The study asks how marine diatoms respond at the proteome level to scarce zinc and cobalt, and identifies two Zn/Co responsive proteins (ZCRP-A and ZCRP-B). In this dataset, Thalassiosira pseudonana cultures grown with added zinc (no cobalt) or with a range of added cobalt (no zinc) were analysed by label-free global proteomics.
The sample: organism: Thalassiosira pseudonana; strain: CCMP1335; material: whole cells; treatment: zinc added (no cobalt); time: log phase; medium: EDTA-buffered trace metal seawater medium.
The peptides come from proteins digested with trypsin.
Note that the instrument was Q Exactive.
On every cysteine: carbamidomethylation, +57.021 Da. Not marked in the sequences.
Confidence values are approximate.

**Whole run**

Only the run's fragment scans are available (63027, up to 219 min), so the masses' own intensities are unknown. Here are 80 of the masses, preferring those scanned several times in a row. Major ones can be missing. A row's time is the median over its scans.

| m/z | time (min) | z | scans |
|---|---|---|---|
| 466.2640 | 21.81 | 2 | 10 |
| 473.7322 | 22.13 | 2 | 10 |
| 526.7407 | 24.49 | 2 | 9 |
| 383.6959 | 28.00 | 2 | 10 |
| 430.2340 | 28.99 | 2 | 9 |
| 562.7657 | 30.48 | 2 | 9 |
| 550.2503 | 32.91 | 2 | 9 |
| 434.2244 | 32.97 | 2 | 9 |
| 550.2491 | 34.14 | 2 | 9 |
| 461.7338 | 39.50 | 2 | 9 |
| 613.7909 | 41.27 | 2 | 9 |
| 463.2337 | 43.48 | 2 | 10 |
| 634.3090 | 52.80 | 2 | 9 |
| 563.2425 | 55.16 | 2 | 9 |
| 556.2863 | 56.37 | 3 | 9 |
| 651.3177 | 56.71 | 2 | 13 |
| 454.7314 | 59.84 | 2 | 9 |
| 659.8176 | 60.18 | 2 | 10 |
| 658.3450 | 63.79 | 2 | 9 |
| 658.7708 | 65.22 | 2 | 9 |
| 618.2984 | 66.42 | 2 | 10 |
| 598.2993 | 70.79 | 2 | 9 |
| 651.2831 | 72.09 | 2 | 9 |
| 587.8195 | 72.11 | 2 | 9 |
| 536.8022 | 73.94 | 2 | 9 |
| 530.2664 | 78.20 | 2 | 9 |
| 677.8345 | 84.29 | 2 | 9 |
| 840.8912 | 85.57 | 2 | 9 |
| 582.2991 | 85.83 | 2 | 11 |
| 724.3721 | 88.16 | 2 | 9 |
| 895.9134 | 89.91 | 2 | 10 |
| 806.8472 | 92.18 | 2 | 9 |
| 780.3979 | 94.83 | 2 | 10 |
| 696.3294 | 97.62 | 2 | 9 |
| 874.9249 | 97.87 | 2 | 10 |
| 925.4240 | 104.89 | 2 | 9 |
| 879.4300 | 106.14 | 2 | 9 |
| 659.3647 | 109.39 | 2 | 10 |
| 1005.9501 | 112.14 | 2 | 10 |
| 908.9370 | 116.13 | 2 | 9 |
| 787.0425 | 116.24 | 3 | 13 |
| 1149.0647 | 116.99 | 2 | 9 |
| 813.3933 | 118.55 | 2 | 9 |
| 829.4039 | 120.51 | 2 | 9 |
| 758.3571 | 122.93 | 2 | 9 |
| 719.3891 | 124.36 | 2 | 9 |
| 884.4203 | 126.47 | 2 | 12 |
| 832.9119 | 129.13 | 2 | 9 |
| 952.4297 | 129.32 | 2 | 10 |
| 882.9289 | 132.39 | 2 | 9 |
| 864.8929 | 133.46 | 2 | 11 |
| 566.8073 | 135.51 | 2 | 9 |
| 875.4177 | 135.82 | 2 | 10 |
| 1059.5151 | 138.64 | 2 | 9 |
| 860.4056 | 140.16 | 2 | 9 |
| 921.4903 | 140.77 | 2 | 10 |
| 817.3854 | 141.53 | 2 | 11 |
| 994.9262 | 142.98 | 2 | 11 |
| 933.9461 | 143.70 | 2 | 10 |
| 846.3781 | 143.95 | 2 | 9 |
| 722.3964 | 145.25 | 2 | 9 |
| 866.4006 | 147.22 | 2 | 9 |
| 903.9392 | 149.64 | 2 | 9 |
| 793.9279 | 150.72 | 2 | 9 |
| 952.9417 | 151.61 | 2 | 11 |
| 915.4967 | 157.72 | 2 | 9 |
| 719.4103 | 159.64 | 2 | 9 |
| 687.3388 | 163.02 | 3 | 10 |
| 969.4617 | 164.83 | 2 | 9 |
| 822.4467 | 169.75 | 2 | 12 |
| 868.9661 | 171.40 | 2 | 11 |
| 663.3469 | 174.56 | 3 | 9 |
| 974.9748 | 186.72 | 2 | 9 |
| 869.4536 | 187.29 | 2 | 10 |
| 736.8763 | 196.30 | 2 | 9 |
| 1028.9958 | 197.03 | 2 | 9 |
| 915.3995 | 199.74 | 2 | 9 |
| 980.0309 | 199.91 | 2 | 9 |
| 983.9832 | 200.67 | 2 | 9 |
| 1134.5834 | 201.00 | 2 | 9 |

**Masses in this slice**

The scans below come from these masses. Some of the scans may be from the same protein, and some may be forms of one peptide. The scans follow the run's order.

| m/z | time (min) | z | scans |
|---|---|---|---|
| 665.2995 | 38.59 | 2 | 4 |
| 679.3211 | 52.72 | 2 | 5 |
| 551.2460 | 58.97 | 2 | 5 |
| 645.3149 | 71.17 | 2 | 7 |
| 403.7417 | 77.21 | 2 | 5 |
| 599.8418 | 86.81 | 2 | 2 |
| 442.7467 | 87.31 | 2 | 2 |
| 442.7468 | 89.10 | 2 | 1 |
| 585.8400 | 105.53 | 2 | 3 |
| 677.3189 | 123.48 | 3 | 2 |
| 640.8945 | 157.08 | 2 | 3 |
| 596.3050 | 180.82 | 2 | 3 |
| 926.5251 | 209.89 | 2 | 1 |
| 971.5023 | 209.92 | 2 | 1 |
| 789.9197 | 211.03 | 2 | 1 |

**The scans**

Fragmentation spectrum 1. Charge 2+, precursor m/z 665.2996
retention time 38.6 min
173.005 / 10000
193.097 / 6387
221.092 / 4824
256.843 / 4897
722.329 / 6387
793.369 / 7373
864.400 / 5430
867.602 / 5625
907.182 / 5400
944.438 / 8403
What each peak is:
y8: 722.33
y9: 793.37
y10: 864.40
b2: 221.09
a2: 193.10
Assignment: GYGSTAASASSDAGK
Estimated confidence: good
Source protein: Adenylate kinase (THAPSDRAFT_9511, B8CBJ0, Thalassiosira pseudonana)

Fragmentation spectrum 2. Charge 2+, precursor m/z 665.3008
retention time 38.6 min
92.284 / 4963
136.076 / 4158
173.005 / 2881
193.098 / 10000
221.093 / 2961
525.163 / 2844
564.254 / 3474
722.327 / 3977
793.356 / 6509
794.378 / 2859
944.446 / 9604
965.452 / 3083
The same precursor as scan 1 and at about the same time. The peaks in common include that scan's b2, y8 and y9.
What each peak is:
y6: 564.25
y8: 722.33
y9: 793.36
y11: 965.45
b2: 221.09
a2: 193.10
immonium Y: 136.08
Assignment: GYGSTAASASSDAGK
Estimated confidence: good
Source protein: Adenylate kinase (THAPSDRAFT_9511, B8CBJ0, Thalassiosira pseudonana)

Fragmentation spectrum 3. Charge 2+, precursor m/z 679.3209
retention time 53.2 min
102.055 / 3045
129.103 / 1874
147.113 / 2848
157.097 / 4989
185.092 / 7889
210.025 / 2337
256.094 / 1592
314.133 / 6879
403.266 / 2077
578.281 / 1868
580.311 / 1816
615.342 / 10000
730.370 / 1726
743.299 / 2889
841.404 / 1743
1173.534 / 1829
What each peak is:
y1: 147.11
y3: 403.27
y5: 615.34
y6: 730.37
b2: 185.09
b3: 314.13
b6: 743.30
y1-H2O: 129.10
y7-NH3: 841.40
y9-H2O^2: 578.28
a2: 157.10
immonium E: 102.06
Assignment: SPEWQDPDKQK
Estimated confidence: firm
Source protein: Ftr1_plasma membrane iron permease (THAPSDRAFT_268009, B8BQL6, Thalassiosira pseudonana)

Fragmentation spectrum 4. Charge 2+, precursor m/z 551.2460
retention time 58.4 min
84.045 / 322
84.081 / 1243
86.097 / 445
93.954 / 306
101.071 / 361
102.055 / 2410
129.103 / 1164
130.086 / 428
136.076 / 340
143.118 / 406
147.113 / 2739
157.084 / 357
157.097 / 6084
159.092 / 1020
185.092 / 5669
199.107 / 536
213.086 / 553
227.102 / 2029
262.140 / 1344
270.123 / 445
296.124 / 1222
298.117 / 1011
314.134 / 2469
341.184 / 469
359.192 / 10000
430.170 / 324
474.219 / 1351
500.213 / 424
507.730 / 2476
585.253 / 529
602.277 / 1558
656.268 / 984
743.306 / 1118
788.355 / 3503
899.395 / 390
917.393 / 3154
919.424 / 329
Against scan 3, the neutral mass is about 256.15 Da lighter. Shared peaks include scan 3's b2, b3 and y1. Shifted by that mass: scan 3's y5 to 359.19 (y3 here), y6 to 474.22 (y4 here).
What each peak is:
y1: 147.11
y2: 262.14
y3: 359.19
y4: 474.22
y5: 602.28
y6: 788.36
y7: 917.39
y8^2: 507.73
b2: 185.09
b3: 314.13
b4: 500.21
y1-H2O: 129.10
y1-NH3: 130.09
y3-H2O: 341.18
y5-NH3: 585.25
y7-H2O: 899.40
b3-H2O: 296.12
a2: 157.10
internal PE-CO: 199.11
internal DP: 213.09
internal PE: 227.10
internal WQD: 430.17
internal PEWQD: 656.27
immonium E-H2O: 84.05
immonium K-NH3: 84.08
immonium Q: 101.07
immonium E: 102.06
immonium W: 159.09
Assignment: SPEWQDPDK
Estimated confidence: firm
Source protein: Ftr1_plasma membrane iron permease (THAPSDRAFT_268009, B8BQL6, Thalassiosira pseudonana)

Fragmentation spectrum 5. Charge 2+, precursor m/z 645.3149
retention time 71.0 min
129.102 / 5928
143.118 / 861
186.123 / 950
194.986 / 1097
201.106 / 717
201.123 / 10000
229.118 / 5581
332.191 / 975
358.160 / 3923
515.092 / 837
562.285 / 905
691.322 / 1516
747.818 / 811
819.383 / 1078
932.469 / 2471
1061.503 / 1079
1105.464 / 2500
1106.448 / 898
What each peak is:
y4: 332.19
y6: 562.29
y7: 691.32
y8: 819.38
y9: 932.47
y10: 1061.50
b2: 229.12
b3: 358.16
y1-H2O: 129.10
y2-H2O: 186.12
a2: 201.12
Assignment: DLELQETEAGGK
Estimated confidence: firm
Source protein: Ftr1_plasma membrane iron permease (THAPSDRAFT_268009, B8BQL6, Thalassiosira pseudonana)

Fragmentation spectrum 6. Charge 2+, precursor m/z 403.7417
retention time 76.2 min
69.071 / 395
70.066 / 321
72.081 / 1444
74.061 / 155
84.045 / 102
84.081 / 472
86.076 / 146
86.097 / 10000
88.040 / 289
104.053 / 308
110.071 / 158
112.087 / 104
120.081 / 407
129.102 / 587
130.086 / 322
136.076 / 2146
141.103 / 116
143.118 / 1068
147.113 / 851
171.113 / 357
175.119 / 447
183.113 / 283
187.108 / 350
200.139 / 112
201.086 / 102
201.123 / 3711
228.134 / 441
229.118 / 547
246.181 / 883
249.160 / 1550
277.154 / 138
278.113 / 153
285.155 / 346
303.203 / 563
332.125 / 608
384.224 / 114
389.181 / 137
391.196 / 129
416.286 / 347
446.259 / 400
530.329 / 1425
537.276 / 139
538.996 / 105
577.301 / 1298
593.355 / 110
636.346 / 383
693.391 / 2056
What each peak is:
y1: 147.11
y2: 246.18
y3: 303.20
y4: 416.29
y5: 530.33
y6: 693.39
b2: 277.15
b3: 391.20
y1-H2O: 129.10
y1-NH3: 130.09
a2: 249.16
internal IG-CO: 143.12
internal IG: 171.11
internal NI-CO: 200.14
internal NI: 228.13
internal YN: 278.11
internal NIG: 285.16
internal NIGV: 384.22
immonium V: 72.08
immonium K-NH3: 84.08
immonium L/I: 86.10
immonium Y: 136.08
Assignment: IYNIGVK
Estimated confidence: firm
Source protein: Ftr1_plasma membrane iron permease (THAPSDRAFT_268009, B8BQL6, Thalassiosira pseudonana)

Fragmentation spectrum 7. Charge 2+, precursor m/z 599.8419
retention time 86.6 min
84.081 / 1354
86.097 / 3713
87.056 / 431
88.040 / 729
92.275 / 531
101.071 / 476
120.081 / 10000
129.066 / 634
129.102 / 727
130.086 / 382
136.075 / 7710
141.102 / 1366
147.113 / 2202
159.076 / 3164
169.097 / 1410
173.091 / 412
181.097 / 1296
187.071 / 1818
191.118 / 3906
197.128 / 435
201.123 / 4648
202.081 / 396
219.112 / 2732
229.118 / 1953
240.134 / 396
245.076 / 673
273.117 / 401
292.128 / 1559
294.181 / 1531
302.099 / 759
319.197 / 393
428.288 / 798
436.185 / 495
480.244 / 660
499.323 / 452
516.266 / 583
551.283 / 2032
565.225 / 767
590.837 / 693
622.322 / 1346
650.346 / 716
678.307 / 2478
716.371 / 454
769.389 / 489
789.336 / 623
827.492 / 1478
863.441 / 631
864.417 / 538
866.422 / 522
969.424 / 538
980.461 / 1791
What each peak is:
y1: 147.11
y4: 428.29
y5: 499.32
y9: 827.49
b2: 129.07
b4: 273.12
y1-H2O: 129.10
y1-NH3: 130.09
y2-NH3: 201.12
a2: 101.07
prec-H2O^2: 590.84
internal GGS: 202.08
immonium K-NH3: 84.08
immonium L/I: 86.10
Assignment: AGGSVGGTLAPLAK
Estimated confidence: good
Source protein: Rab-like rab-type small G protein (THAPSDRAFT_3582, B8BY70, Thalassiosira pseudonana)
Probable co-eluting peptide: FANSEVAGEFK (2+), giving b2 219.11, y2 294.18, y4 480.24, y5 551.28, y6 650.35, y8 866.42, y9 980.46

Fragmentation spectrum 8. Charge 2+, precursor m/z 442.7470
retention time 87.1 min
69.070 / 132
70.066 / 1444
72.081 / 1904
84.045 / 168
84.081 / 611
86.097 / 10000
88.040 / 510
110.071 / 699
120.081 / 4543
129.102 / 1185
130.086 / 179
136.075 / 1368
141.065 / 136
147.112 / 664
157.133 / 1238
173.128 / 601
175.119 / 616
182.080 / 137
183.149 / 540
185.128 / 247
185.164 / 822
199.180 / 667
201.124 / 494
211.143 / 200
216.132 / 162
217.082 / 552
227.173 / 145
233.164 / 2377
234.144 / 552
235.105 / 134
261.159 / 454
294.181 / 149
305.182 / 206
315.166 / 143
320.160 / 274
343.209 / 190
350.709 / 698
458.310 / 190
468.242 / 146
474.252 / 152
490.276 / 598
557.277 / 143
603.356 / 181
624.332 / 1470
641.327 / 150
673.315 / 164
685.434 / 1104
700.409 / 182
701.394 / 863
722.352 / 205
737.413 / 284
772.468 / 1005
What each peak is:
y1: 147.11
y2: 234.14
y3: 305.18
y4: 468.24
y6: 624.33
y7: 737.41
b2: 261.16
y1-H2O: 129.10
y1-NH3: 130.09
y2-H2O: 216.13
a2: 233.16
internal YA: 235.11
internal GVY: 320.16
immonium V: 72.08
immonium K-NH3: 84.08
immonium L/I: 86.10
immonium F: 120.08
immonium Y: 136.08
Assignment: FLGVYASK
Estimated confidence: firm
Source protein: Ftr1_plasma membrane iron permease (THAPSDRAFT_268009, B8BQL6, Thalassiosira pseudonana)

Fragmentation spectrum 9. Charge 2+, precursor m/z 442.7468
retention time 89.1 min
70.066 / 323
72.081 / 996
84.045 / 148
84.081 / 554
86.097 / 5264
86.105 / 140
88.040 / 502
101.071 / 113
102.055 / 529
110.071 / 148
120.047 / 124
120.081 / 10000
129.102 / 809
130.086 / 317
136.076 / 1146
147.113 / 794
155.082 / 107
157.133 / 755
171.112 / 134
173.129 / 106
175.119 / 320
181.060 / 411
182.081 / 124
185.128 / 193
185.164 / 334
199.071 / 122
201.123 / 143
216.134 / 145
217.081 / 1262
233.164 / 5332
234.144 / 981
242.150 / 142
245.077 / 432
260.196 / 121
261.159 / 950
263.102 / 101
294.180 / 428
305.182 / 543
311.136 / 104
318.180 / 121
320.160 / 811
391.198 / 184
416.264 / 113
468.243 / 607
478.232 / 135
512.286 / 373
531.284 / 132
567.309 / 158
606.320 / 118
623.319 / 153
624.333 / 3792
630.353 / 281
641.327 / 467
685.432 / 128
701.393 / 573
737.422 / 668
The same precursor as scan 8, but 2 min later. Shared peaks include that scan's b2, y1, y2, y3, y4, y6 and y7.
What each peak is:
y1: 147.11
y2: 234.14
y3: 305.18
y4: 468.24
y5: 567.31
y6: 624.33
y7: 737.42
b2: 261.16
b3: 318.18
y1-H2O: 129.10
y1-NH3: 130.09
y2-H2O: 216.13
y6-H2O: 606.32
a2: 233.16
internal LG: 171.11
internal GVY: 320.16
internal GVYA: 391.20
immonium V: 72.08
immonium K-NH3: 84.08
immonium L/I: 86.10
immonium F: 120.08
immonium Y: 136.08
Assignment: FLGVYASK
Estimated confidence: firm
Source protein: Ftr1_plasma membrane iron permease (THAPSDRAFT_268009, B8BQL6, Thalassiosira pseudonana)

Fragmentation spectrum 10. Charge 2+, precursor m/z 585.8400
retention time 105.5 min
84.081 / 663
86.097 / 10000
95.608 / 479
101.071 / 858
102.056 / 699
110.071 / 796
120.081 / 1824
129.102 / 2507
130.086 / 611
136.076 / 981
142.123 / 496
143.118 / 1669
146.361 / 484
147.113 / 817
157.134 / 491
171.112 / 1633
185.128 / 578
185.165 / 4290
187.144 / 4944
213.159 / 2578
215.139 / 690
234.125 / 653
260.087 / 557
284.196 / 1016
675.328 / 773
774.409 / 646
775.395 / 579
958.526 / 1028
What each peak is:
y1: 147.11
y7: 675.33
y8: 774.41
y10: 958.53
b2: 213.16
b3: 284.20
y1-H2O: 129.10
y1-NH3: 130.09
a2: 185.17
internal VA-CO: 143.12
internal AL-CO: 157.13
internal VA: 171.11
internal AL: 185.13
immonium K-NH3: 84.08
immonium L/I: 86.10
immonium E: 102.06
Assignment: IVALVEDVGGAK
Estimated confidence: good
Source protein: Uncharacterized protein (THAPSDRAFT_22521, B8C1M5, Thalassiosira pseudonana)

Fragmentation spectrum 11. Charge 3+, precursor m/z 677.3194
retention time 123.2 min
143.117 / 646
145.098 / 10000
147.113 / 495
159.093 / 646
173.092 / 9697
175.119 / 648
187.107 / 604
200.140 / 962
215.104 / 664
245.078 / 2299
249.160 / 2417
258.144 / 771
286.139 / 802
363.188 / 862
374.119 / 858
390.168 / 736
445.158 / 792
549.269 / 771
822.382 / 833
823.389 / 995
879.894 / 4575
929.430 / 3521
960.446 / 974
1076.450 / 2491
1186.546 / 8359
What each peak is:
y1: 147.11
y3: 363.19
y4: 549.27
y7: 960.45
y9: 1186.55
y13^2: 822.38
y14^2: 879.89
y15^2: 929.43
b2: 173.09
y2-H2O: 258.14
a2: 145.10
internal VD-CO: 187.11
internal AK: 200.14
internal VD: 215.10
internal DE: 245.08
internal AVD: 286.14
internal DEE: 374.12
internal PEY: 390.17
internal DEEA: 445.16
immonium W: 159.09
Assignment: TAVDEEAKPEYTFWSEK
Estimated confidence: firm
Source protein: Ftr1_plasma membrane iron permease (THAPSDRAFT_268009, B8BQL6, Thalassiosira pseudonana)

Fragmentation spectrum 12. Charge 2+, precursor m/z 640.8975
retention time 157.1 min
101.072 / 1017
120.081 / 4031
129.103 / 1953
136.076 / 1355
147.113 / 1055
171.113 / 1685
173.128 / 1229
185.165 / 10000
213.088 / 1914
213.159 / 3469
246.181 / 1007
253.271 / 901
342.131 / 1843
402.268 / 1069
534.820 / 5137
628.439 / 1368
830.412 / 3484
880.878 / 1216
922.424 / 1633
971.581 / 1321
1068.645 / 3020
What each peak is:
y1: 147.11
y2: 246.18
y4: 402.27
y6: 628.44
y9: 971.58
y10: 1068.65
y10^2: 534.82
b2: 213.16
y1-H2O: 129.10
a2: 185.17
internal IG: 171.11
internal PD: 213.09
internal PDE: 342.13
Assignment: LVPDEVIIGVVK
Estimated confidence: good
Source protein: Adenylate kinase (THAPSDRAFT_9511, B8CBJ0, Thalassiosira pseudonana)

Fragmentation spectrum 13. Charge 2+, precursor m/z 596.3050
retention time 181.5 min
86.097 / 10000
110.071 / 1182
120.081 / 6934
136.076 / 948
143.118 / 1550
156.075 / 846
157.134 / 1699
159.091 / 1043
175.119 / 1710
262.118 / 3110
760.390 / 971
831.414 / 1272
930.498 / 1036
What each peak is:
y1: 175.12
y5: 760.39
y7: 930.50
b2: 262.12
b7: 831.41
immonium F: 120.08
immonium W: 159.09
Assignment: FNVAWNVWR
Estimated confidence: firm
Source protein: Ftr1_plasma membrane iron permease (THAPSDRAFT_268009, B8BQL6, Thalassiosira pseudonana)

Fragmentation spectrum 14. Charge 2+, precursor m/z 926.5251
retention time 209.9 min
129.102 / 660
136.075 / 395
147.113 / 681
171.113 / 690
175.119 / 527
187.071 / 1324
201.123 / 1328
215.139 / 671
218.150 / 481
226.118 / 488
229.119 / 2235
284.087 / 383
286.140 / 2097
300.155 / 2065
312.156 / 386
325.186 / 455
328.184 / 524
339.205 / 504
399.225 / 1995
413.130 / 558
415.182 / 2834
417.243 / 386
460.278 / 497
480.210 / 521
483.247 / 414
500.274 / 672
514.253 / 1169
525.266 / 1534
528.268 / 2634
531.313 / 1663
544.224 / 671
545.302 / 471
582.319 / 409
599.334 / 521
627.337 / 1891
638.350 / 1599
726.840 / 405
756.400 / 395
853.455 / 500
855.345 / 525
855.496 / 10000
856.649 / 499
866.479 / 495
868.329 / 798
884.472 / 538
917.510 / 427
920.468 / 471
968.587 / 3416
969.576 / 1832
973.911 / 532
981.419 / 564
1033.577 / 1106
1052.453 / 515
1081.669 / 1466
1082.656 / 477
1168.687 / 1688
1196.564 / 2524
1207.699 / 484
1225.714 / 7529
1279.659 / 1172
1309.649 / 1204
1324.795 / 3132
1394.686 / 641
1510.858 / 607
What each peak is:
y1: 147.11
y2: 218.15
y4: 460.28
y5: 531.31
y8: 855.50
y9: 968.59
y10: 1081.67
y11: 1168.69
y12: 1225.71
y13: 1324.80
y15: 1510.86
b2: 229.12
b4: 399.23
b5: 528.27
b6: 627.34
b9: 884.47
y1-H2O: 129.10
y12-H2O: 1207.70
a2: 201.12
a5: 500.27
prec-H2O^2: 917.51
internal LG: 171.11
internal GE: 187.07
internal PQ: 226.12
internal DLG: 286.14
internal LGE: 300.16
internal PQV: 325.19
internal LPQ: 339.21
internal DLGE: 415.18
internal PQVAE: 525.27
internal PQVAEL: 638.35
Assignment: LDLGEVGSLLPQVAELAK
Estimated confidence: firm
Source protein: Uncharacterized protein (THAPSDRAFT_22521, B8C1M5, Thalassiosira pseudonana)

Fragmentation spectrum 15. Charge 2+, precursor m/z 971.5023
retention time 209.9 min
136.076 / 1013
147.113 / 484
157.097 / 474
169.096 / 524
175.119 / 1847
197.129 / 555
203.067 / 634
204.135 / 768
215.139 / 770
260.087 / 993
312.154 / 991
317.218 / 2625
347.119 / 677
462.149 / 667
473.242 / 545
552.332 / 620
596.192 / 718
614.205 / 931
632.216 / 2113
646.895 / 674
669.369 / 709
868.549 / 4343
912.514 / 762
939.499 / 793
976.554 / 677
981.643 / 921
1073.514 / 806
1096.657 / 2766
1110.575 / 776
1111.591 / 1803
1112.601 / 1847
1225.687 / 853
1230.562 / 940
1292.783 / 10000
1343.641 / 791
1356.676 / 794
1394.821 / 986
What each peak is:
y1: 147.11
y2: 204.14
y3: 317.22
y8: 868.55
y9: 981.64
y10: 1096.66
y12: 1292.78
y12^2: 646.90
b2: 203.07
b5: 462.15
b7-H2O: 632.22
internal PV: 197.13
internal SDG: 260.09
internal PVD: 312.15
internal SSDG: 347.12
Assignment: DSSDGSTPVDLPLELVLGK
Estimated confidence: firm
Source protein: Phosphoribosylformylglycinamidine synthase (THAPSDRAFT_30301, B8CE77, Thalassiosira pseudonana)

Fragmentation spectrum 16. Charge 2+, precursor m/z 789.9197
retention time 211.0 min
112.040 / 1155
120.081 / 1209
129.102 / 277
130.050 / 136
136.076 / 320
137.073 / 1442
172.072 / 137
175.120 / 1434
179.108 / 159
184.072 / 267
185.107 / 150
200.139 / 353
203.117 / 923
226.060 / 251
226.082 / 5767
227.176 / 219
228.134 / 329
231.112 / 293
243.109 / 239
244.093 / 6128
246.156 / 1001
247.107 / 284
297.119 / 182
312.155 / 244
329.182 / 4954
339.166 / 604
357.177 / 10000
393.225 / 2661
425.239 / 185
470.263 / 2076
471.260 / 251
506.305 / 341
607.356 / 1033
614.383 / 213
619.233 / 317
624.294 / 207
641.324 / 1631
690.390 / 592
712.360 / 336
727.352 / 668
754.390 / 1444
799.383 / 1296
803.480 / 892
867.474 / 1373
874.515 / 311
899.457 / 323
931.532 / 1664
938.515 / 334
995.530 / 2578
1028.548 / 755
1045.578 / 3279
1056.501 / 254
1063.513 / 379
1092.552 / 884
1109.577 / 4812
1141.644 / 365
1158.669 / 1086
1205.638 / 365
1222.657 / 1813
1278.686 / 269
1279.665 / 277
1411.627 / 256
What each peak is:
y1: 175.12
y2: 246.16
y3: 393.23
y4: 506.31
y5: 607.36
y6: 754.39
y7: 867.47
y8: 938.52
y9: 995.53
y10: 1109.58
y11: 1222.66
b1: 130.05
b2: 244.09
b3: 357.18
b4: 470.26
b6: 641.32
b7: 712.36
y6-CH4SO: 690.39
y7-CH4SO: 803.48
y7-H2O^2: 425.24
y8-CH4SO: 874.52
y9-CH4SO: 931.53
y10-CH4SO: 1045.58
y10-NH3: 1092.55
y11-CH4SO: 1158.67
y11-NH3: 1205.64
b2-H2O: 226.08
b3-H2O: 339.17
b6-NH3: 624.29
b10-NH3: 1056.50
a3: 329.18
internal NG: 172.07
internal NL-CO: 200.14
internal LL: 227.18
internal NL: 228.13
internal NGA: 243.11
immonium F: 120.08
Assignment: [Acetyl]-SNLLNGAIM[Oxidation]TIFAR
Estimated confidence: firm
Source protein: Ftr1_plasma membrane iron permease (THAPSDRAFT_268009, B8BQL6, Thalassiosira pseudonana)

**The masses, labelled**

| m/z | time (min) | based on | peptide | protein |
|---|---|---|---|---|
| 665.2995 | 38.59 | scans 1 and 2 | GYGSTAASASSDAGK | Adenylate kinase (B8CBJ0) |
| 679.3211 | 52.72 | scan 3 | SPEWQDPDKQK | Ftr1_plasma membrane iron permease (B8BQL6) |
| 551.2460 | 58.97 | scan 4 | SPEWQDPDK | Ftr1_plasma membrane iron permease (B8BQL6) |
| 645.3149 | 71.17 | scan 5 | DLELQETEAGGK | Ftr1_plasma membrane iron permease (B8BQL6) |
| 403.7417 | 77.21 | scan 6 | IYNIGVK | Ftr1_plasma membrane iron permease (B8BQL6) |
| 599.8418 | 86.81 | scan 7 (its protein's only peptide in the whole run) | AGGSVGGTLAPLAK | Rab-like rab-type small G protein (B8BY70) (rests on one peptide) |
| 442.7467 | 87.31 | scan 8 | FLGVYASK | Ftr1_plasma membrane iron permease (B8BQL6) |
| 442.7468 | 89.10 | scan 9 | FLGVYASK | Ftr1_plasma membrane iron permease (B8BQL6) |
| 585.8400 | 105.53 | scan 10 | IVALVEDVGGAK | Uncharacterized protein (B8C1M5) |
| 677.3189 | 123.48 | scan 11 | TAVDEEAKPEYTFWSEK | Ftr1_plasma membrane iron permease (B8BQL6) |
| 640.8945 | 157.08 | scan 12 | LVPDEVIIGVVK | Adenylate kinase (B8CBJ0) |
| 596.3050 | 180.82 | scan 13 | FNVAWNVWR | Ftr1_plasma membrane iron permease (B8BQL6) |
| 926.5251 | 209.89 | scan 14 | LDLGEVGSLLPQVAELAK | Uncharacterized protein (B8C1M5) |
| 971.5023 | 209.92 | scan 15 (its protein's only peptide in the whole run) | DSSDGSTPVDLPLELVLGK | Phosphoribosylformylglycinamidine synthase (B8CE77) (rests on one peptide) |
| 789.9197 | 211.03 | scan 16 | [Acetyl]-SNLLNGAIM[Oxidation]TIFAR | Ftr1_plasma membrane iron permease (B8BQL6) |

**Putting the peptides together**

- Scans 1, 2 and 12: 2 peptides of Adenylate kinase (THAPSDRAFT_9511, B8CBJ0, Thalassiosira pseudonana). These scans cover residues 61-75 and 135-146 of its 285 residues.
- Scans 3, 4, 5, 6, 8, 9, 11, 13 and 16: 8 peptides of Ftr1_plasma membrane iron permease (THAPSDRAFT_268009, B8BQL6, Thalassiosira pseudonana). These scans cover residues 2-15, 34-44, 109-116, 133-141, 227-233, 254-270 and 334-345 of its 365 residues.
- Scans 10 and 14: 2 peptides of Uncharacterized protein (THAPSDRAFT_22521, B8C1M5, Thalassiosira pseudonana). These scans cover residues 206-217 and 260-277 of its 620 residues.